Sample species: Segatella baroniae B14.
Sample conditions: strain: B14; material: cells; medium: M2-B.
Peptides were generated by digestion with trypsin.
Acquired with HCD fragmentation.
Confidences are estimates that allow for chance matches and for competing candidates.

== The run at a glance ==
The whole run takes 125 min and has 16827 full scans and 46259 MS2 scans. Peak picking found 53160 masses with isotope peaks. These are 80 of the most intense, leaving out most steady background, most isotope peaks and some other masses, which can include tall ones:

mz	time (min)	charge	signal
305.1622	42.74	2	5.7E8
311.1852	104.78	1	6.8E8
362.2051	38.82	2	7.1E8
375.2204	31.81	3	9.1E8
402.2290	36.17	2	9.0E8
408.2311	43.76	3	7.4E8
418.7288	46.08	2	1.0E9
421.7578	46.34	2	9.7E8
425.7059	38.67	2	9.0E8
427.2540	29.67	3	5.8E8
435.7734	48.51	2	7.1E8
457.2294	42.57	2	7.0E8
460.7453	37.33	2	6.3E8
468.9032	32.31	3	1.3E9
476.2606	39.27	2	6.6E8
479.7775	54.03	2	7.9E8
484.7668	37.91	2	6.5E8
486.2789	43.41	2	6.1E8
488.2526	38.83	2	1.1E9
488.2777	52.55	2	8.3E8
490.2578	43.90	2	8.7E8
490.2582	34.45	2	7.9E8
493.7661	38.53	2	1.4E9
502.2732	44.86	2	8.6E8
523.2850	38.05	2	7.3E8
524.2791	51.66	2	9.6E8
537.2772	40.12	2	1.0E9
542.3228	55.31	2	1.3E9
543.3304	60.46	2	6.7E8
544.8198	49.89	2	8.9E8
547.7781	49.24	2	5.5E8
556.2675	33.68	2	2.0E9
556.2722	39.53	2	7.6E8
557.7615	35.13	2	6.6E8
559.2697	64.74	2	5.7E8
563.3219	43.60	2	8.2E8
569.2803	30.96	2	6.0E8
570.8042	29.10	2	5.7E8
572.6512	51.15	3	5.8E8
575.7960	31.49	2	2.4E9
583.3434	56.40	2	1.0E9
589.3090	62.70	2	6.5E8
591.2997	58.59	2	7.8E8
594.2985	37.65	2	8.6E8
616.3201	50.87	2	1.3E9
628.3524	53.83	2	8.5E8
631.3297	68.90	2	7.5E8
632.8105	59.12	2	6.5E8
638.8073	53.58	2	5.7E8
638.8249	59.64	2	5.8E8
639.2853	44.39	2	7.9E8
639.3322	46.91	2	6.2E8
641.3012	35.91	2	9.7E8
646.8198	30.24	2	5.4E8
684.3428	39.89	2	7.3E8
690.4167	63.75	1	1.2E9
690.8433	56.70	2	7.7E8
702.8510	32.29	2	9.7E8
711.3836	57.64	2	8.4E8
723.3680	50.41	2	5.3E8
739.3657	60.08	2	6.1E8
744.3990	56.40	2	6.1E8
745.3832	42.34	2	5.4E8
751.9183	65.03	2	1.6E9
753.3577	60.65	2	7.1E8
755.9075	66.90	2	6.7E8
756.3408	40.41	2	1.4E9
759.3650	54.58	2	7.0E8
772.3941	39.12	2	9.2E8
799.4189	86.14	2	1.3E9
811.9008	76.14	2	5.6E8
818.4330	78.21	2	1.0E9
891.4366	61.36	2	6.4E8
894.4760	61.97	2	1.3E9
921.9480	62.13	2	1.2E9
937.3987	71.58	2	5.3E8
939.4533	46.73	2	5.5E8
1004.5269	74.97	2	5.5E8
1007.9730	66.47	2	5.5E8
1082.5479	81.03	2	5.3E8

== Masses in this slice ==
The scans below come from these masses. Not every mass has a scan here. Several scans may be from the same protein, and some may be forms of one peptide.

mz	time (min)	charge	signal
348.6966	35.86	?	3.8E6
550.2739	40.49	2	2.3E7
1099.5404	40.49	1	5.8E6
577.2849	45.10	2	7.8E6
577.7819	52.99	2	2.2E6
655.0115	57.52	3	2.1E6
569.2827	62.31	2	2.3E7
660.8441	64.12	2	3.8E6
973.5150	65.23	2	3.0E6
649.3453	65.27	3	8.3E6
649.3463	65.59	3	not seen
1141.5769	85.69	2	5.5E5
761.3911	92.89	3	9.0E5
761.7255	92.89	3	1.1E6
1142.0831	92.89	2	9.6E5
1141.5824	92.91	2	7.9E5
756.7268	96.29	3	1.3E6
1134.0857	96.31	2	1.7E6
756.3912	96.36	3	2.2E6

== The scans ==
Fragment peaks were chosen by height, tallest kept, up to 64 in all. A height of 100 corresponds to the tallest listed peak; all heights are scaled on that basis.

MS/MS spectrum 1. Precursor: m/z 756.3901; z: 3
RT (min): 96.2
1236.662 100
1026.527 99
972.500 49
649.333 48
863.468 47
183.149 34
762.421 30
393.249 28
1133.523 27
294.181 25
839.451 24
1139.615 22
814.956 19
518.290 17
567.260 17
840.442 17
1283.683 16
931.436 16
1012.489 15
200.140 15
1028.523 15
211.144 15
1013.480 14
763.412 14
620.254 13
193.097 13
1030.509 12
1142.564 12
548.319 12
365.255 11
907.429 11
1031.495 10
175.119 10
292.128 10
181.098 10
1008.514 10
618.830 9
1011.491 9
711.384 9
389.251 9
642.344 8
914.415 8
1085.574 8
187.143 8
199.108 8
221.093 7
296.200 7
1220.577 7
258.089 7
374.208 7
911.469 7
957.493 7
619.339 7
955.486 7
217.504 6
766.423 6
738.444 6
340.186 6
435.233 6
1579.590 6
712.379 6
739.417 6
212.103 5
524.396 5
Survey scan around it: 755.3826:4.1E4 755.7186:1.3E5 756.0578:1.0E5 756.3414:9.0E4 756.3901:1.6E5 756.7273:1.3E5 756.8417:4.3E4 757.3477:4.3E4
Potential peptides:
1. GSMFNTPPVVPIYTLMETLR picked at isotope +1, confident
Protein: Phosphoserine aminotransferase (serC, D8DWG2, Segatella baroniae)
Annotated peaks:
1236.662 100 <y10>
1026.527 99 <y8>
972.500 49 <?>
649.333 48 <y5>
863.468 47 <y7>
183.149 34 <int. PI-CO>
762.421 30 <y6>
393.249 28 <int. PPVV>
1133.523 27 <?>
294.181 25 <int. PPV>
839.451 24 <?>
1139.615 22 <y9>
814.956 19 <y14²⁺>
518.290 17 <y4>
567.260 17 <?>
840.442 17 <?>
1283.683 16 <?>
931.436 16 <b9>
1012.489 15 <b10-H2O>
200.140 15 <?>
1028.523 15 <?>
211.144 15 <int. PI>
1013.480 14 <b10-NH3>
763.412 14 <?>
620.254 13 <b6-H2O>
193.097 13 <?>
1030.509 12 <b10>
1142.564 12 <?>
548.319 12 <?>
365.255 11 <?>
907.429 11 <?>
1031.495 10 <?>
175.119 10 <y1>
292.128 10 <?>
181.098 10 <int. TP-H2O>
1008.514 10 <y8-H2O>
618.830 9 <y10²⁺>
1011.491 9 <?>
711.384 9 <?>
389.251 9 <y3>
642.344 8 <?>
914.415 8 <b9-NH3>
1085.574 8 <?>
187.143 8 <?>
199.108 8 <int. TP>
221.093 7 <?>
296.200 7 <?>
1220.577 7 <?>
258.089 7 <b3-H2O>
374.208 7 <int. PIY>
911.469 7 <?>
957.493 7 <?>
619.339 7 <?>
955.486 7 <?>
217.504 6 <?>
766.423 6 <y13²⁺>
738.444 6 <?>
340.186 6 <?>
435.233 6 <?>
1579.590 6 <?>
712.379 6 <?>
739.417 6 <?>
212.103 5 <?>
524.396 5 <?>

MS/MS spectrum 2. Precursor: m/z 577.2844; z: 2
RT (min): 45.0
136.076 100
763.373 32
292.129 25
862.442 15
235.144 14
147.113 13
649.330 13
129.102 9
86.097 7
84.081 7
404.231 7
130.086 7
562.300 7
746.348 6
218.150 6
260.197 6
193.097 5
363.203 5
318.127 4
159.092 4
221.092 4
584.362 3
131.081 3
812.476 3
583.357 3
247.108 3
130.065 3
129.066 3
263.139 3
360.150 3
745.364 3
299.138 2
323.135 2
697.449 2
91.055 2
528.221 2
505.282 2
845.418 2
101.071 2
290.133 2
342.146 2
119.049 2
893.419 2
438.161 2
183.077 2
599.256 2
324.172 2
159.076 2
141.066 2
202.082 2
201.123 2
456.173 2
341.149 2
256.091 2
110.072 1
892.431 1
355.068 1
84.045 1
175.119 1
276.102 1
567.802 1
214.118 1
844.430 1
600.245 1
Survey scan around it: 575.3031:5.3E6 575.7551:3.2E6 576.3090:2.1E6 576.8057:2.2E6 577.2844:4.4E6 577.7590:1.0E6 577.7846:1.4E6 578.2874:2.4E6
Potential peptides:
1. AGYVNSGTWAK, confident
Protein: Phosphoserine aminotransferase (serC, D8DWG2, Segatella baroniae)
Annotated peaks:
136.076 100 <Y immonium>
763.373 32 <y7>
292.129 25 <b3>
862.442 15 <y8>
235.144 14 <int. YV-CO>
147.113 13 <y1>
649.330 13 <y6>
129.102 9 <y1-H2O>
86.097 7 <?>
84.081 7 <K-NH3 immonium>
404.231 7 <y3>
130.086 7 <y1-NH3>
562.300 7 <y5>
746.348 6 <y7-NH3>
218.150 6 <y2>
260.197 6 <?>
193.097 5 <int. GY-CO>
363.203 5 <?>
318.127 4 <?>
159.092 4 <W immonium>
221.092 4 <int. GY>
584.362 3 <?>
131.081 3 <int. GT-CO>
812.476 3 <?>
583.357 3 <?>
247.108 3 <?>
130.065 3 <?>
129.066 3 <b2>
263.139 3 <int. YV>
360.150 3 <int. NSGT>
745.364 3 <y7-H2O>
299.138 2 <?>
323.135 2 <?>
697.449 2 <?>
91.055 2 <?>
528.221 2 <?>
505.282 2 <y4>
845.418 2 <y8-NH3>
101.071 2 <a2>
290.133 2 <?>
342.146 2 <?>
119.049 2 <?>
893.419 2 <?>
438.161 2 <?>
183.077 2 <?>
599.256 2 <?>
324.172 2 <?>
159.076 2 <int. GT>
141.066 2 <int. GT-H2O>
202.082 2 <int. NS>
201.123 2 <y2-NH3>
456.173 2 <?>
341.149 2 <?>
256.091 2 <?>
110.072 1 <?>
892.431 1 <?>
355.068 1 <?>
84.045 1 <?>
175.119 1 <?>
276.102 1 <?>
567.802 1 <?>
214.118 1 <int. VN>
844.430 1 <y8-H2O>
600.245 1 <?>

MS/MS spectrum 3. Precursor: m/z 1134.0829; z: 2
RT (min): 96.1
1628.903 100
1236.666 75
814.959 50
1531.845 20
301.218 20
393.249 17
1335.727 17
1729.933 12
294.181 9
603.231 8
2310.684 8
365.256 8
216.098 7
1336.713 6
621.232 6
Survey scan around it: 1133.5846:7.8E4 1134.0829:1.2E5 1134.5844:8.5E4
Potential peptides:
1. GSMFNTPPVVPIYTLMETLR picked at isotope +1, probable
Protein: Phosphoserine aminotransferase (serC, D8DWG2, Segatella baroniae)
Annotated peaks:
1628.903 100 <y14>
1236.666 75 <y10>
814.959 50 <y14²⁺>
1531.845 20 <y13>
301.218 20 <?>
393.249 17 <int. PPVV>
1335.727 17 <y11>
1729.933 12 <y15>
294.181 9 <int. PPV>
603.231 8 <?>
2310.684 8 <?>
365.256 8 <?>
216.098 7 <int. NT>
1336.713 6 <?>
621.232 6 <b6-NH3>

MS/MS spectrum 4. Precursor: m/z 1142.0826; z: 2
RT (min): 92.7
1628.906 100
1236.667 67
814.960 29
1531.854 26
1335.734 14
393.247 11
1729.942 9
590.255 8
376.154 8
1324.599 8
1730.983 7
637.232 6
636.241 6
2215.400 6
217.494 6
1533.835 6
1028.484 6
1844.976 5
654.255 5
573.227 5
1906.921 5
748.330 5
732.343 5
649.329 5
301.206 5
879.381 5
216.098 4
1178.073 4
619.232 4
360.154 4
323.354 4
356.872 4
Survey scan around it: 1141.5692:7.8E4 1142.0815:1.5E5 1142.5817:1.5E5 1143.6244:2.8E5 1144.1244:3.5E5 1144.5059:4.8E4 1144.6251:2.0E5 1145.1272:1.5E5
Potential peptides:
1. GSM[+15.9949]FNTPPVVPIYTLMETLR picked at isotope +1, probable
Protein: Phosphoserine aminotransferase (serC, D8DWG2, Segatella baroniae)
Annotated peaks:
1628.906 100 <y14>
1236.667 67 <y10>
814.960 29 <y14²⁺>
1531.854 26 <y13>
1335.734 14 <y11>
393.247 11 <int. PPVV>
1729.942 9 <y15>
590.255 8 <b6-CH4SO>
376.154 8 <?>
1324.599 8 <?>
1730.983 7 <?>
637.232 6 <b6-NH3>
636.241 6 <b6-H2O>
2215.400 6 <?>
217.494 6 <?>
1533.835 6 <?>
1028.484 6 <b10-H2O>
1844.976 5 <?>
654.255 5 <b6>
573.227 5 <?>
1906.921 5 <?>
748.330 5 <?>
732.343 5 <?>
649.329 5 <y5>
301.206 5 <?>
879.381 5 <?>
216.098 4 <int. NT>
1178.073 4 <?>
619.232 4 <?>
360.154 4 <?>
323.354 4 <?>
356.872 4 <?>

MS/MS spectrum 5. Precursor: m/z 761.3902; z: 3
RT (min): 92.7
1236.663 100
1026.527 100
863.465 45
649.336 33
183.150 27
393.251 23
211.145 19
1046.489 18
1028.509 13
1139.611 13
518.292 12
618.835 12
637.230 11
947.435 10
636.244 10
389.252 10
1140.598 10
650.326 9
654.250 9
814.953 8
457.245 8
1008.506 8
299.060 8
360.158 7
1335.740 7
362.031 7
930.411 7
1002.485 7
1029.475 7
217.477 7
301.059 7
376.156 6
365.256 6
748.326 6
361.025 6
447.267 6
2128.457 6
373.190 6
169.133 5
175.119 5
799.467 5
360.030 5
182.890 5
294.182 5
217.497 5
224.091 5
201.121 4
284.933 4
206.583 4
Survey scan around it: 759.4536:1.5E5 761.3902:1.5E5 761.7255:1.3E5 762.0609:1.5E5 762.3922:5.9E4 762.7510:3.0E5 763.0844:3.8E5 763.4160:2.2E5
Potential peptides:
1. GSM[+15.9949]FNTPPVVPIYTLMETLR, confident
Protein: Phosphoserine aminotransferase (serC, D8DWG2, Segatella baroniae)
Annotated peaks:
1236.663 100 <y10>
1026.527 100 <y8>
863.465 45 <y7>
649.336 33 <y5>
183.150 27 <int. PI-CO>
393.251 23 <int. PPVV>
211.145 19 <int. PI>
1046.489 18 <b10>
1028.509 13 <?>
1139.611 13 <y9>
518.292 12 <y4>
618.835 12 <y10²⁺>
637.230 11 <b6-NH3>
947.435 10 <b9>
636.244 10 <b6-H2O>
389.252 10 <y3>
1140.598 10 <?>
650.326 9 <?>
654.250 9 <b6>
814.953 8 <y14²⁺>
457.245 8 <?>
1008.506 8 <y8-H2O>
299.060 8 <?>
360.158 7 <?>
1335.740 7 <y11>
362.031 7 <?>
930.411 7 <b9-NH3>
1002.485 7 <?>
1029.475 7 <b10-NH3>
217.477 7 <?>
301.059 7 <?>
376.156 6 <?>
365.256 6 <?>
748.326 6 <?>
361.025 6 <?>
447.267 6 <?>
2128.457 6 <?>
373.190 6 <?>
169.133 5 <?>
175.119 5 <y1>
799.467 5 <?>
360.030 5 <?>
182.890 5 <?>
294.182 5 <int. PPV>
217.497 5 <?>
224.091 5 <?>
201.121 4 <?>
284.933 4 <?>
206.583 4 <?>

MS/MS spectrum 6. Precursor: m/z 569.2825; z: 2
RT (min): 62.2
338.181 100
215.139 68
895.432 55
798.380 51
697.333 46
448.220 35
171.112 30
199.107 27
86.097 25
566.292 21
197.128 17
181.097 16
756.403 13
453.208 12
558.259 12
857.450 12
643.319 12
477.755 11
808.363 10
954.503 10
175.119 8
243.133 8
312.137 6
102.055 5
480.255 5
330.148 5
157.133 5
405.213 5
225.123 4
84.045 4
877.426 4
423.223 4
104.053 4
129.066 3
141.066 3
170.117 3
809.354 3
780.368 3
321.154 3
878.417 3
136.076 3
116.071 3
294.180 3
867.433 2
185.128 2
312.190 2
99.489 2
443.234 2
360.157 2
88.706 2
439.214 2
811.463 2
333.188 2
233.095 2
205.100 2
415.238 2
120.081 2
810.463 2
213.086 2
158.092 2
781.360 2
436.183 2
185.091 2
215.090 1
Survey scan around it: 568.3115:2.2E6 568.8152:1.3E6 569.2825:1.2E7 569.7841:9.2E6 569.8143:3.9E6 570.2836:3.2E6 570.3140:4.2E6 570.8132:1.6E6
Potential peptides:
1. ELPTMLDYR, confident
Protein: Phosphoserine aminotransferase (serC, D8DWG2, Segatella baroniae)
Annotated peaks:
338.181 100 <y2>
215.139 68 <a2>
895.432 55 <y7>
798.380 51 <y6>
697.333 46 <y5>
448.220 35 <y7²⁺>
171.112 30 <int. PT-CO>
199.107 27 <int. PT>
86.097 25 <L/I immonium>
566.292 21 <y4>
197.128 17 <?>
181.097 16 <int. PT-H2O>
756.403 13 <?>
453.208 12 <y3>
558.259 12 <int. PTMLD>
857.450 12 <?>
643.319 12 <?>
477.755 11 <?>
808.363 10 <?>
954.503 10 <?>
175.119 8 <y1>
243.133 8 <b2>
312.137 6 <int. PTM-H2O>
102.055 5 <a1>
480.255 5 <?>
330.148 5 <int. PTM>
157.133 5 <?>
405.213 5 <?>
225.123 4 <b2-H2O>
84.045 4 <E-H2O immonium>
877.426 4 <y7-H2O>
423.223 4 <b4-H2O>
104.053 4 <M immonium>
129.066 3 <?>
141.066 3 <?>
170.117 3 <?>
809.354 3 <?>
780.368 3 <y6-H2O>
321.154 3 <y2-NH3>
878.417 3 <?>
136.076 3 <Y immonium>
116.071 3 <?>
294.180 3 <?>
867.433 2 <?>
185.128 2 <?>
312.190 2 <a3>
99.489 2 <?>
443.234 2 <int. LPTM>
360.157 2 <int. MLD>
88.706 2 <?>
439.214 2 <y7-H2O²⁺>
811.463 2 <?>
333.188 2 <?>
233.095 2 <int. TM>
205.100 2 <int. TM-CO>
415.238 2 <?>
120.081 2 <?>
810.463 2 <?>
213.086 2 <?>
158.092 2 <y1-NH3>
781.360 2 <y6-NH3>
436.183 2 <y3-NH3>
185.091 2 <?>
215.090 1 <?>
Probably mixed in: IAPTLYFGTR (2+), giving b2 185.128, y3 333.188, y4 480.255, y5 643.319, y6 756.403, y7 857.450, y8 954.503

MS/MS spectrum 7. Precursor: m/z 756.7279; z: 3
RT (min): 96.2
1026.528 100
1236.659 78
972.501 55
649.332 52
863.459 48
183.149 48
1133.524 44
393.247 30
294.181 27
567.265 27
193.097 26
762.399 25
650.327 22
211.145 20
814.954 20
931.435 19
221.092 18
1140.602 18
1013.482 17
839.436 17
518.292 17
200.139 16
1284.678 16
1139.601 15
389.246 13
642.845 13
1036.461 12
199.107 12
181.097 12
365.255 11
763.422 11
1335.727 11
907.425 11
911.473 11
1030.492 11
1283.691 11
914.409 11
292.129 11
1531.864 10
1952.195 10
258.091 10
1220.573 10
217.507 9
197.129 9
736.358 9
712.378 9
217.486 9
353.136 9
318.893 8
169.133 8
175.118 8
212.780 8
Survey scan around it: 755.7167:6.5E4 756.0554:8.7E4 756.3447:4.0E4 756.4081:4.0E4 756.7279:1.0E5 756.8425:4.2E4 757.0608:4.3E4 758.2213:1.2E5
Potential peptides:
1. GSMFNTPPVVPIYTLMETLR picked at isotope +2, confident
Protein: Phosphoserine aminotransferase (serC, D8DWG2, Segatella baroniae)
Annotated peaks:
1026.528 100 <y8>
1236.659 78 <y10>
972.501 55 <?>
649.332 52 <y5>
863.459 48 <y7>
183.149 48 <int. PI-CO>
1133.524 44 <?>
393.247 30 <int. PPVV>
294.181 27 <int. PPV>
567.265 27 <?>
193.097 26 <?>
762.399 25 <?>
650.327 22 <?>
211.145 20 <int. PI>
814.954 20 <y14²⁺>
931.435 19 <b9>
221.092 18 <?>
1140.602 18 <y9+i>
1013.482 17 <b10-NH3>
839.436 17 <?>
518.292 17 <y4>
200.139 16 <?>
1284.678 16 <?>
1139.601 15 <y9>
389.246 13 <y3>
642.845 13 <?>
1036.461 12 <?>
199.107 12 <int. TP>
181.097 12 <int. TP-H2O>
365.255 11 <?>
763.422 11 <?>
1335.727 11 <y11>
907.425 11 <?>
911.473 11 <?>
1030.492 11 <b10>
1283.691 11 <?>
914.409 11 <b9-NH3>
292.129 11 <?>
1531.864 10 <y13>
1952.195 10 <?>
258.091 10 <b3-H2O>
1220.573 10 <?>
217.507 9 <?>
197.129 9 <int. PV>
736.358 9 <?>
712.378 9 <?>
217.486 9 <?>
353.136 9 <?>
318.893 8 <?>
169.133 8 <int. PV-CO>
175.118 8 <y1>
212.780 8 <?>

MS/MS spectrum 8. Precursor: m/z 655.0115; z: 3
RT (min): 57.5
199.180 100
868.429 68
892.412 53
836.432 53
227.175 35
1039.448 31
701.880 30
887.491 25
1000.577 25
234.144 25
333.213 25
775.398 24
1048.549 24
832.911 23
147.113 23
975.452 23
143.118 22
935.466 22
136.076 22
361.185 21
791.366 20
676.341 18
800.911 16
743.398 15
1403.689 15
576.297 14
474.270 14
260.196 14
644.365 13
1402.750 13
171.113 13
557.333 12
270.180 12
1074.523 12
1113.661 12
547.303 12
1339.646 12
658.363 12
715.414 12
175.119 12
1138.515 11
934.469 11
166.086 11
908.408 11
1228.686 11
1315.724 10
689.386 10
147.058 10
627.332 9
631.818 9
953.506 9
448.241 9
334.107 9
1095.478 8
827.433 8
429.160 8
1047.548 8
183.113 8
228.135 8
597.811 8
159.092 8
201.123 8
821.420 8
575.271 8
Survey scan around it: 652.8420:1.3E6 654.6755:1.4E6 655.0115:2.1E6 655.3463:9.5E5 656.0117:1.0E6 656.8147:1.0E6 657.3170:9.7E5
Potential peptides:
1. LIADM[+15.9949]SSDILSRPVDVSK picked at isotope +1, confident
Protein: Phosphoserine aminotransferase (serC, D8DWG2, Segatella baroniae)
Annotated peaks:
199.180 100 <a2>
868.429 68 <y16²⁺>
892.412 53 <?>
836.432 53 <y16-CH4SO²⁺>
227.175 35 <b2>
1039.448 31 <?>
701.880 30 <y13²⁺>
887.491 25 <y8>
1000.577 25 <y9>
234.144 25 <y2>
333.213 25 <y3>
775.398 24 <y14²⁺>
1048.549 24 <?>
832.911 23 <y15²⁺>
147.113 23 <y1>
975.452 23 <?>
143.118 22 <?>
935.466 22 <?>
136.076 22 <?>
361.185 21 <?>
791.366 20 <?>
676.341 18 <?>
800.911 16 <y15-CH4SO²⁺>
743.398 15 <y14-CH4SO²⁺>
1403.689 15 <?>
576.297 14 <?>
474.270 14 <?>
260.196 14 <?>
644.365 13 <y6>
1402.750 13 <y13>
171.113 13 <?>
557.333 12 <y10²⁺>
270.180 12 <?>
1074.523 12 <?>
1113.661 12 <y10>
547.303 12 <y5>
1339.646 12 <?>
658.363 12 <y12²⁺>
715.414 12 <?>
175.119 12 <?>
1138.515 11 <?>
934.469 11 <?>
166.086 11 <?>
908.408 11 <?>
1228.686 11 <y11>
1315.724 10 <y12>
689.386 10 <?>
147.058 10 <?>
627.332 9 <y6-NH3>
631.818 9 <?>
953.506 9 <?>
448.241 9 <y4>
334.107 9 <int. ADM[+15.9949]>
1095.478 8 <?>
827.433 8 <?>
429.160 8 <?>
1047.548 8 <?>
183.113 8 <int. LS-H2O>
228.135 8 <?>
597.811 8 <?>
159.092 8 <?>
201.123 8 <int. LS>
821.420 8 <?>
575.271 8 <?>

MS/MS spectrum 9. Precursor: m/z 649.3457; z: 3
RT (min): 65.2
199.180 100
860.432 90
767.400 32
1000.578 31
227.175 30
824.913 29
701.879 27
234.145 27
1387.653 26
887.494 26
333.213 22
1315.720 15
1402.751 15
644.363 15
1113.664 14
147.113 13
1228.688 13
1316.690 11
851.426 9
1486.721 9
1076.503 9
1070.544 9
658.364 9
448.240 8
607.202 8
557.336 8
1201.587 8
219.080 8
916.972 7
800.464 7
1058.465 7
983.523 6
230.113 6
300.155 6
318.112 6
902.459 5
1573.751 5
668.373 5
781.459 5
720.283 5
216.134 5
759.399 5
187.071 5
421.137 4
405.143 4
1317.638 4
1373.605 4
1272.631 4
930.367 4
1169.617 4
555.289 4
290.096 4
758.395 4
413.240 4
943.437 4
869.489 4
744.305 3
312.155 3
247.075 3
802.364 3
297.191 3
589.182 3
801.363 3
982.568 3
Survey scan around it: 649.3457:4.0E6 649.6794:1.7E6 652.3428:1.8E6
Potential peptides:
1. LIADMSSDILSRPVDVSK, confident
Protein: Phosphoserine aminotransferase (serC, D8DWG2, Segatella baroniae)
Annotated peaks:
199.180 100 <a2>
860.432 90 <y16²⁺>
767.400 32 <y14²⁺>
1000.578 31 <y9>
227.175 30 <b2>
824.913 29 <y15²⁺>
701.879 27 <y13²⁺>
234.145 27 <y2>
1387.653 26 <?>
887.494 26 <y8>
333.213 22 <y3>
1315.720 15 <y12>
1402.751 15 <y13>
644.363 15 <y6>
1113.664 14 <y10>
147.113 13 <y1>
1228.688 13 <y11>
1316.690 11 <?>
851.426 9 <y16-H2O²⁺>
1486.721 9 <?>
1076.503 9 <?>
1070.544 9 <?>
658.364 9 <y12²⁺>
448.240 8 <y4>
607.202 8 <?>
557.336 8 <y10²⁺>
1201.587 8 <?>
219.080 8 <int. MS>
916.972 7 <y17²⁺>
800.464 7 <y7>
1058.465 7 <?>
983.523 6 <?>
230.113 6 <?>
300.155 6 <int. IAD>
318.112 6 <int. ADM>
902.459 5 <?>
1573.751 5 <?>
668.373 5 <?>
781.459 5 <?>
720.283 5 <?>
216.134 5 <y2-H2O>
759.399 5 <?>
187.071 5 <int. AD>
421.137 4 <int. DMSS>
405.143 4 <int. ADMS>
1317.638 4 <?>
1373.605 4 <?>
1272.631 4 <?>
930.367 4 <?>
1169.617 4 <?>
555.289 4 <?>
290.096 4 <int. SSD>
758.395 4 <y14-H2O²⁺>
413.240 4 <b4>
943.437 4 <?>
869.489 4 <y8-H2O>
744.305 3 <?>
312.155 3 <int. PVD>
247.075 3 <int. DM>
802.364 3 <?>
297.191 3 <?>
589.182 3 <?>
801.363 3 <?>
982.568 3 <y9-H2O>

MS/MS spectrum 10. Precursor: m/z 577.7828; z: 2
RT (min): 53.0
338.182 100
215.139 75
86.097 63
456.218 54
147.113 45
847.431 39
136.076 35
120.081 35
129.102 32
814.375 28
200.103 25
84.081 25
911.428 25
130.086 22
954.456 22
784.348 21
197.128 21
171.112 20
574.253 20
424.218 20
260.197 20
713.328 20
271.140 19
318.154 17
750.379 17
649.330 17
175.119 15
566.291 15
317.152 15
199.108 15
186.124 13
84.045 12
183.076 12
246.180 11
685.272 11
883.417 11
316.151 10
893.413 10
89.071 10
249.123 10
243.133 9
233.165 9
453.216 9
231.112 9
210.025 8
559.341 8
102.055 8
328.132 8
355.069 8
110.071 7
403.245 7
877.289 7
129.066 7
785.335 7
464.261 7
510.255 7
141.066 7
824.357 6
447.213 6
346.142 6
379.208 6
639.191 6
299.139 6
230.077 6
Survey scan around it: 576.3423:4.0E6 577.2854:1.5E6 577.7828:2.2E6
Potential peptides:
1. ELPTM[+15.9949]LDYR picked at isotope +1, confident
Protein: Phosphoserine aminotransferase (serC, D8DWG2, Segatella baroniae)
Annotated peaks:
338.182 100 <y2>
215.139 75 <a2>
86.097 63 <L/I immonium>
456.218 54 <y7²⁺>
147.113 45 <?>
847.431 39 <y7-CH4SO>
136.076 35 <Y immonium>
120.081 35 <?>
129.102 32 <?>
814.375 28 <y6>
200.103 25 <?>
84.081 25 <?>
911.428 25 <y7>
130.086 22 <?>
954.456 22 <?>
784.348 21 <?>
197.128 21 <?>
171.112 20 <int. PT-CO>
574.253 20 <int. PTM[+15.9949]LD>
424.218 20 <y7-CH4SO²⁺>
260.197 20 <?>
713.328 20 <y5>
271.140 19 <?>
318.154 17 <?>
750.379 17 <y6-CH4SO>
649.330 17 <y5-CH4SO>
175.119 15 <y1>
566.291 15 <y4>
317.152 15 <?>
199.108 15 <int. PT>
186.124 13 <?>
84.045 12 <E-H2O immonium>
183.076 12 <?>
246.180 11 <?>
685.272 11 <?>
883.417 11 <?>
316.151 10 <?>
893.413 10 <y7-H2O>
89.071 10 <?>
249.123 10 <?>
243.133 9 <b2>
233.165 9 <?>
453.216 9 <?>
231.112 9 <?>
210.025 8 <?>
559.341 8 <?>
102.055 8 <a1>
328.132 8 <int. PTM[+15.9949]-H2O>
355.069 8 <?>
110.071 7 <?>
403.245 7 <?>
877.289 7 <?>
129.066 7 <?>
785.335 7 <?>
464.261 7 <?>
510.255 7 <?>
141.066 7 <?>
824.357 6 <?>
447.213 6 <y7-H2O²⁺>
346.142 6 <int. PTM[+15.9949]>
379.208 6 <?>
639.191 6 <?>
299.139 6 <?>
230.077 6 <?>

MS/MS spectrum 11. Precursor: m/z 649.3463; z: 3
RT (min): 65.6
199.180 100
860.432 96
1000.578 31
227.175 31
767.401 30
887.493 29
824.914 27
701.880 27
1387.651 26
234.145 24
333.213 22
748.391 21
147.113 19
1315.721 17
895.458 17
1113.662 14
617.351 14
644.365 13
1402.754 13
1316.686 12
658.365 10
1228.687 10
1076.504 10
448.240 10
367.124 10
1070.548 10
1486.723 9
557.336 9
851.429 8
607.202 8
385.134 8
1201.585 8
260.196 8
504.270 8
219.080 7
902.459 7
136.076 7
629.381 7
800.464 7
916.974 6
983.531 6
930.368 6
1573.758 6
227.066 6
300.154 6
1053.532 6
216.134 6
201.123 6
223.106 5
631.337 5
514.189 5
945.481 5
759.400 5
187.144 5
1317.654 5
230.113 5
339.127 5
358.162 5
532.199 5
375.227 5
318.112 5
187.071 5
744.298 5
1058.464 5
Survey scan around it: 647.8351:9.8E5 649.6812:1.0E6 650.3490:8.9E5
Same precursor as scan 9 and at about the same time. Shared peaks include that scan's y12, y12²⁺, y13, y13²⁺, y14²⁺, y15²⁺, y16²⁺ and y17²⁺.
Potential peptides:
1. LIADMSSDILSRPVDVSK, confident
Protein: Phosphoserine aminotransferase (serC, D8DWG2, Segatella baroniae)
Annotated peaks:
199.180 100 <a2>
860.432 96 <y16²⁺>
1000.578 31 <y9>
227.175 31 <b2>
767.401 30 <y14²⁺>
887.493 29 <y8>
824.914 27 <y15²⁺>
701.880 27 <y13²⁺>
1387.651 26 <?>
234.145 24 <y2>
333.213 22 <y3>
748.391 21 <?>
147.113 19 <y1>
1315.721 17 <y12>
895.458 17 <?>
1113.662 14 <y10>
617.351 14 <?>
644.365 13 <y6>
1402.754 13 <y13>
1316.686 12 <?>
658.365 10 <y12²⁺>
1228.687 10 <y11>
1076.504 10 <?>
448.240 10 <y4>
367.124 10 <?>
1070.548 10 <?>
1486.723 9 <?>
557.336 9 <y10²⁺>
851.429 8 <y16-H2O²⁺>
607.202 8 <?>
385.134 8 <?>
1201.585 8 <?>
260.196 8 <?>
504.270 8 <?>
219.080 7 <int. MS>
902.459 7 <?>
136.076 7 <?>
629.381 7 <?>
800.464 7 <y7>
916.974 6 <y17²⁺>
983.531 6 <?>
930.368 6 <?>
1573.758 6 <?>
227.066 6 <?>
300.154 6 <int. IAD>
1053.532 6 <?>
216.134 6 <y2-H2O>
201.123 6 <int. LS>
223.106 5 <?>
631.337 5 <?>
514.189 5 <?>
945.481 5 <?>
759.400 5 <?>
187.144 5 <?>
1317.654 5 <?>
230.113 5 <?>
339.127 5 <?>
358.162 5 <?>
532.199 5 <?>
375.227 5 <?>
318.112 5 <int. ADM>
187.071 5 <int. AD>
744.298 5 <?>
1058.464 5 <?>

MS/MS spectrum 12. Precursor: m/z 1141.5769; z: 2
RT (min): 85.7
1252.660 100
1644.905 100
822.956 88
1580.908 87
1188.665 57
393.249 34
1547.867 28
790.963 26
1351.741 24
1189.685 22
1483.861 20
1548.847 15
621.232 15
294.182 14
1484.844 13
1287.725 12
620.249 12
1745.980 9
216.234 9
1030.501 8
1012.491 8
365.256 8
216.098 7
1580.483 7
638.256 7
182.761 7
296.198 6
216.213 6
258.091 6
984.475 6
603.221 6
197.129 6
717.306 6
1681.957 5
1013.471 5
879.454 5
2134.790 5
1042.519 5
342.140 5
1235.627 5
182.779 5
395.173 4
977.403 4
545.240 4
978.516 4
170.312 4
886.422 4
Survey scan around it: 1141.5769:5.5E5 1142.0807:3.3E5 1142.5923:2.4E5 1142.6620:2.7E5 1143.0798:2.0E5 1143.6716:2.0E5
Potential peptides:
1. GSMFNTPPVVPIYTLM[+15.9949]ETLR, probable
Protein: Phosphoserine aminotransferase (serC, D8DWG2, Segatella baroniae)
Annotated peaks:
1252.660 100 <y10>
1644.905 100 <y14>
822.956 88 <y14²⁺>
1580.908 87 <y14-CH4SO>
1188.665 57 <y10-CH4SO>
393.249 34 <int. PPVV>
1547.867 28 <y13>
790.963 26 <?>
1351.741 24 <y11>
1189.685 22 <?>
1483.861 20 <y13-CH4SO>
1548.847 15 <?>
621.232 15 <b6-NH3>
294.182 14 <int. PPV>
1484.844 13 <?>
1287.725 12 <y11-CH4SO>
620.249 12 <b6-H2O>
1745.980 9 <y15>
216.234 9 <?>
1030.501 8 <b10>
1012.491 8 <b10-H2O>
365.256 8 <?>
216.098 7 <int. NT>
1580.483 7 <?>
638.256 7 <b6>
182.761 7 <?>
296.198 6 <int. PVV>
216.213 6 <?>
258.091 6 <b3-H2O>
984.475 6 <?>
603.221 6 <?>
197.129 6 <int. PV>
717.306 6 <b7-H2O>
1681.957 5 <y15-CH4SO>
1013.471 5 <b10-NH3>
879.454 5 <y7>
2134.790 5 <?>
1042.519 5 <y8>
342.140 5 <?>
1235.627 5 <y10-NH3>
182.779 5 <?>
395.173 4 <?>
977.403 4 <?>
545.240 4 <?>
978.516 4 <?>
170.312 4 <?>
886.422 4 <?>

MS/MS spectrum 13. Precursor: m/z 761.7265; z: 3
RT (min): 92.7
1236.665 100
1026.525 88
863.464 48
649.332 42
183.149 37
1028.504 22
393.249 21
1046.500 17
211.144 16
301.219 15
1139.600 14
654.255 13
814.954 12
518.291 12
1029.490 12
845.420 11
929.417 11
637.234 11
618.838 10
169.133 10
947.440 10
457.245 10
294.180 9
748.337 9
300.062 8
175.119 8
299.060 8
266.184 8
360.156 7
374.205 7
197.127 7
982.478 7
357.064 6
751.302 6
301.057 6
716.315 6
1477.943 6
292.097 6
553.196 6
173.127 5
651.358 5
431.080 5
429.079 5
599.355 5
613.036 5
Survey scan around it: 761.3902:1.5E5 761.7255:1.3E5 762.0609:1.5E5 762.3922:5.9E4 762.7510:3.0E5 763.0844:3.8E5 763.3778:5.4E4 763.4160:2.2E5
Potential peptides:
1. GSM[+15.9949]FNTPPVVPIYTLMETLR picked at isotope +1, confident
Protein: Phosphoserine aminotransferase (serC, D8DWG2, Segatella baroniae)
Annotated peaks:
1236.665 100 <y10>
1026.525 88 <y8>
863.464 48 <y7>
649.332 42 <y5>
183.149 37 <int. PI-CO>
1028.504 22 <b10-H2O>
393.249 21 <int. PPVV>
1046.500 17 <b10>
211.144 16 <int. PI>
301.219 15 <?>
1139.600 14 <y9>
654.255 13 <b6>
814.954 12 <y14²⁺>
518.291 12 <y4>
1029.490 12 <b10-NH3>
845.420 11 <?>
929.417 11 <b9-H2O>
637.234 11 <b6-NH3>
618.838 10 <y10²⁺>
169.133 10 <int. PV-CO>
947.440 10 <b9>
457.245 10 <?>
294.180 9 <int. PPV>
748.337 9 <?>
300.062 8 <?>
175.119 8 <y1>
299.060 8 <?>
266.184 8 <?>
360.156 7 <?>
374.205 7 <int. PIY>
197.127 7 <int. PV>
982.478 7 <?>
357.064 6 <?>
751.302 6 <b7>
301.057 6 <?>
716.315 6 <?>
1477.943 6 <?>
292.097 6 <b3>
553.196 6 <?>
173.127 5 <?>
651.358 5 <?>
431.080 5 <?>
429.079 5 <?>
599.355 5 <?>
613.036 5 <?>

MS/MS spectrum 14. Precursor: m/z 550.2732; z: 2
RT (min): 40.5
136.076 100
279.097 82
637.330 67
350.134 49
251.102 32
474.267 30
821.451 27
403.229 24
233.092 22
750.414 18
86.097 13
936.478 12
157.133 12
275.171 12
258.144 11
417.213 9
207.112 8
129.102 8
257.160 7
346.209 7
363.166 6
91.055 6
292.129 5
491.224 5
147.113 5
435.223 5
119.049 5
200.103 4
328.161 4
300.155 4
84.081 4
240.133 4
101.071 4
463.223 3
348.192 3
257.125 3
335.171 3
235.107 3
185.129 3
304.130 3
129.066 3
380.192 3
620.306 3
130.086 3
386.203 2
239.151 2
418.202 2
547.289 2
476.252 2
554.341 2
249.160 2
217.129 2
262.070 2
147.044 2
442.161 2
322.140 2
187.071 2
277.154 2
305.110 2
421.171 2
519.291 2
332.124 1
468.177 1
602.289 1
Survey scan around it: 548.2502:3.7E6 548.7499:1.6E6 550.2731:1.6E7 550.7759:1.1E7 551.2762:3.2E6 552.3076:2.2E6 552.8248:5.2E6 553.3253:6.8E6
Potential peptides:
1. YDAIYAGAQK, confident
Protein: Phosphoserine aminotransferase (serC, D8DWG2, Segatella baroniae)
Annotated peaks:
136.076 100 <Y immonium>
279.097 82 <b2>
637.330 67 <y6>
350.134 49 <b3>
251.102 32 <a2>
474.267 30 <y5>
821.451 27 <y8>
403.229 24 <y4>
233.092 22 <?>
750.414 18 <y7>
86.097 13 <L/I immonium>
936.478 12 <y9>
157.133 12 <int. AI-CO>
275.171 12 <y2>
258.144 11 <y2-NH3>
417.213 9 <?>
207.112 8 <int. YA-CO>
129.102 8 <y1-H2O>
257.160 7 <y2-H2O>
346.209 7 <y3>
363.166 6 <int. YAGA>
91.055 6 <?>
292.129 5 <int. YAG>
491.224 5 <?>
147.113 5 <y1>
435.223 5 <a4>
119.049 5 <?>
200.103 4 <int. AQ>
328.161 4 <int. AGAQ>
300.155 4 <int. DAI>
84.081 4 <K-NH3 immonium>
240.133 4 <?>
101.071 4 <Q immonium>
463.223 3 <b4>
348.192 3 <int. AIY>
257.125 3 <int. GAQ>
335.171 3 <?>
235.107 3 <int. YA>
185.129 3 <int. AI>
304.130 3 <?>
129.066 3 <int. AG>
380.192 3 <?>
620.306 3 <y6-NH3>
130.086 3 <y1-NH3>
386.203 2 <y4-NH3>
239.151 2 <?>
418.202 2 <?>
547.289 2 <?>
476.252 2 <?>
554.341 2 <?>
249.160 2 <int. IY-CO>
217.129 2 <?>
262.070 2 <?>
147.044 2 <?>
442.161 2 <?>
322.140 2 <a3>
187.071 2 <int. DA>
277.154 2 <int. IY>
305.110 2 <?>
421.171 2 <?>
519.291 2 <?>
332.124 1 <b3-H2O>
468.177 1 <?>
602.289 1 <?>

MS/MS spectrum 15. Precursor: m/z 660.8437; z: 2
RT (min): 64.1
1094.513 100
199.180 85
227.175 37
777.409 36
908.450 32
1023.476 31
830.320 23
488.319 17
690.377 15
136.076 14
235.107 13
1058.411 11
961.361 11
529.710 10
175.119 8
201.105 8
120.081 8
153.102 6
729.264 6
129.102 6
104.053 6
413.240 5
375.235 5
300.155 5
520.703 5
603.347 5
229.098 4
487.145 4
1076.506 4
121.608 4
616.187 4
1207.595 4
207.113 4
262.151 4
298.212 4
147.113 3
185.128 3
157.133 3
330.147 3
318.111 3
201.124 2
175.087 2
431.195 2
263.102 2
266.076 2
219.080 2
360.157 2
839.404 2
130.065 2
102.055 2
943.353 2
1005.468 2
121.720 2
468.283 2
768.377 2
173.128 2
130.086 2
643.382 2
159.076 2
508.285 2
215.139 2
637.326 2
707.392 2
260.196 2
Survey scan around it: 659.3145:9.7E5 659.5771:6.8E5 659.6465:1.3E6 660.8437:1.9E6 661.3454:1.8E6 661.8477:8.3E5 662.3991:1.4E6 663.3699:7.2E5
Against scan 9, this peptide measures about 625.34 Da lighter. The peaks in common include that scan's b2 and b4. Shifted by that mass: scan 9's y7 to 175.119 (y1 here), y8 to 262.151 (y2 here), y9 to 375.235 (y3 here), y10 to 488.319 (y4 here), y11 to 603.347 (y5 here).
Potential peptides:
1. LIADMSSDILSR, confident
Protein: Phosphoserine aminotransferase (serC, D8DWG2, Segatella baroniae)
Annotated peaks:
1094.513 100 <y10>
199.180 85 <a2>
227.175 37 <b2>
777.409 36 <y7>
908.450 32 <y8>
1023.476 31 <y9>
830.320 23 <?>
488.319 17 <y4>
690.377 15 <y6>
136.076 14 <?>
235.107 13 <?>
1058.411 11 <?>
961.361 11 <?>
529.710 10 <?>
175.119 8 <y1>
201.105 8 <?>
120.081 8 <?>
153.102 6 <?>
729.264 6 <?>
129.102 6 <?>
104.053 6 <M immonium>
413.240 5 <b4>
375.235 5 <y3>
300.155 5 <int. IAD>
520.703 5 <?>
603.347 5 <y5>
229.098 4 <?>
487.145 4 <?>
1076.506 4 <y10-H2O>
121.608 4 <?>
616.187 4 <?>
1207.595 4 <y11>
207.113 4 <?>
262.151 4 <y2>
298.212 4 <b3>
147.113 3 <?>
185.128 3 <int. IA>
157.133 3 <int. IA-CO>
330.147 3 <?>
318.111 3 <int. ADM>
201.124 2 <int. LS>
175.087 2 <?>
431.195 2 <int. IADM>
263.102 2 <?>
266.076 2 <?>
219.080 2 <int. MS>
360.157 2 <?>
839.404 2 <?>
130.065 2 <?>
102.055 2 <?>
943.353 2 <?>
1005.468 2 <y9-H2O>
121.720 2 <?>
468.283 2 <?>
768.377 2 <?>
173.128 2 <int. LS-CO>
130.086 2 <?>
643.382 2 <?>
159.076 2 <?>
508.285 2 <?>
215.139 2 <?>
637.326 2 <?>
707.392 2 <?>
260.196 2 <?>

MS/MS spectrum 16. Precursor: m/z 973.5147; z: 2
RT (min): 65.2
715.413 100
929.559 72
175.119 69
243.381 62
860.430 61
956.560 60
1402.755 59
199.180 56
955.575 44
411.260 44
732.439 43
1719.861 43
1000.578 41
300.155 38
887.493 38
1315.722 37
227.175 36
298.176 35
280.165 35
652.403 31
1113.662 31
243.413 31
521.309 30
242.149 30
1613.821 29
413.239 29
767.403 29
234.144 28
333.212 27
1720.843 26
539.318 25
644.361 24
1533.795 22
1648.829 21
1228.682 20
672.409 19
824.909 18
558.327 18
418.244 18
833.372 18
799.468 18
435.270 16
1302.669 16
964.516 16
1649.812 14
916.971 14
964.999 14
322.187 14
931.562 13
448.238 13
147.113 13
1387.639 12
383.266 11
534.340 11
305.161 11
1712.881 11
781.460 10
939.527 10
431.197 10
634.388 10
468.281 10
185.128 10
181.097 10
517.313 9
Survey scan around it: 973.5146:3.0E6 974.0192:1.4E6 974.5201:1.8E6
The same neutral mass as scan 9, at another charge and at about the same time. The peaks in common include scan 9's y10, y11, y12, y13, y14²⁺, y15²⁺, y16²⁺ and y17²⁺.
Potential peptides:
1. LIADMSSDILSRPVDVSK, confident
Protein: Phosphoserine aminotransferase (serC, D8DWG2, Segatella baroniae)
Annotated peaks:
715.413 100 <?>
929.559 72 <?>
175.119 69 <?>
243.381 62 <?>
860.430 61 <y16²⁺>
956.560 60 <?>
1402.755 59 <y13>
199.180 56 <a2>
955.575 44 <?>
411.260 44 <?>
732.439 43 <?>
1719.861 43 <y16>
1000.578 41 <y9>
300.155 38 <int. IAD>
887.493 38 <y8>
1315.722 37 <y12>
227.175 36 <b2>
298.176 35 <?>
280.165 35 <?>
652.403 31 <?>
1113.662 31 <y10>
243.413 31 <?>
521.309 30 <?>
242.149 30 <?>
1613.821 29 <b15>
413.239 29 <b4>
767.403 29 <y14²⁺>
234.144 28 <y2>
333.212 27 <y3>
1720.843 26 <?>
539.318 25 <?>
644.361 24 <y6>
1533.795 22 <y14>
1648.829 21 <y15>
1228.682 20 <y11>
672.409 19 <?>
824.909 18 <y15²⁺>
558.327 18 <?>
418.244 18 <?>
833.372 18 <b8>
799.468 18 <?>
435.270 16 <?>
1302.669 16 <b12>
964.516 16 <prec-H2O²⁺>
1649.812 14 <?>
916.971 14 <y17²⁺>
964.999 14 <prec-NH3²⁺>
322.187 14 <?>
931.562 13 <?>
448.238 13 <y4>
147.113 13 <y1>
1387.639 12 <?>
383.266 11 <?>
534.340 11 <?>
305.161 11 <?>
1712.881 11 <b16>
781.460 10 <?>
939.527 10 <?>
431.197 10 <int. IADM>
634.388 10 <?>
468.281 10 <?>
185.128 10 <int. IA>
181.097 10 <?>
517.313 9 <?>

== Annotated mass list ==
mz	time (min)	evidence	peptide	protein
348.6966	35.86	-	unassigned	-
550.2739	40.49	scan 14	YDAIYAGAQK	serC
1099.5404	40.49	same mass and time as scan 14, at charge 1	YDAIYAGAQK	serC
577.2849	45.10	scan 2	AGYVNSGTWAK	serC
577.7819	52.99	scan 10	ELPTM[+15.9949]LDYR picked at isotope +1	serC
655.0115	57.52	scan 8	LIADM[+15.9949]SSDILSRPVDVSK picked at isotope +1	serC
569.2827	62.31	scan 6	ELPTMLDYR	serC
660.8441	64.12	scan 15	LIADMSSDILSR	serC
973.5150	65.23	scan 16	LIADMSSDILSRPVDVSK	serC
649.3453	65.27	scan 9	LIADMSSDILSRPVDVSK	serC
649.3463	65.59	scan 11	LIADMSSDILSRPVDVSK	serC
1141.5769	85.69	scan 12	GSMFNTPPVVPIYTLM[+15.9949]ETLR	serC
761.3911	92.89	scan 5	GSM[+15.9949]FNTPPVVPIYTLMETLR	serC
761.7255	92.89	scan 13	GSM[+15.9949]FNTPPVVPIYTLMETLR picked at isotope +1	serC
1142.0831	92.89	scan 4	GSM[+15.9949]FNTPPVVPIYTLMETLR picked at isotope +1	serC
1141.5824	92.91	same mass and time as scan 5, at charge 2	GSM[+15.9949]FNTPPVVPIYTLMETLR	serC
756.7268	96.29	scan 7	GSMFNTPPVVPIYTLMETLR picked at isotope +2	serC
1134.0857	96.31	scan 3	GSMFNTPPVVPIYTLMETLR picked at isotope +1	serC
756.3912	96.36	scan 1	GSMFNTPPVVPIYTLMETLR picked at isotope +1	serC

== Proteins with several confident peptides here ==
- Scans 1, 2, 3, 4, 5, 6, 7, 8, 9, 10, 11, 12, 13, 14, 15 and 16: 6 peptides of Phosphoserine aminotransferase (serC, D8DWG2, Segatella baroniae). These scans cover residues 91-101, 163-190, 213-221 and 227-246 of its 355 residues.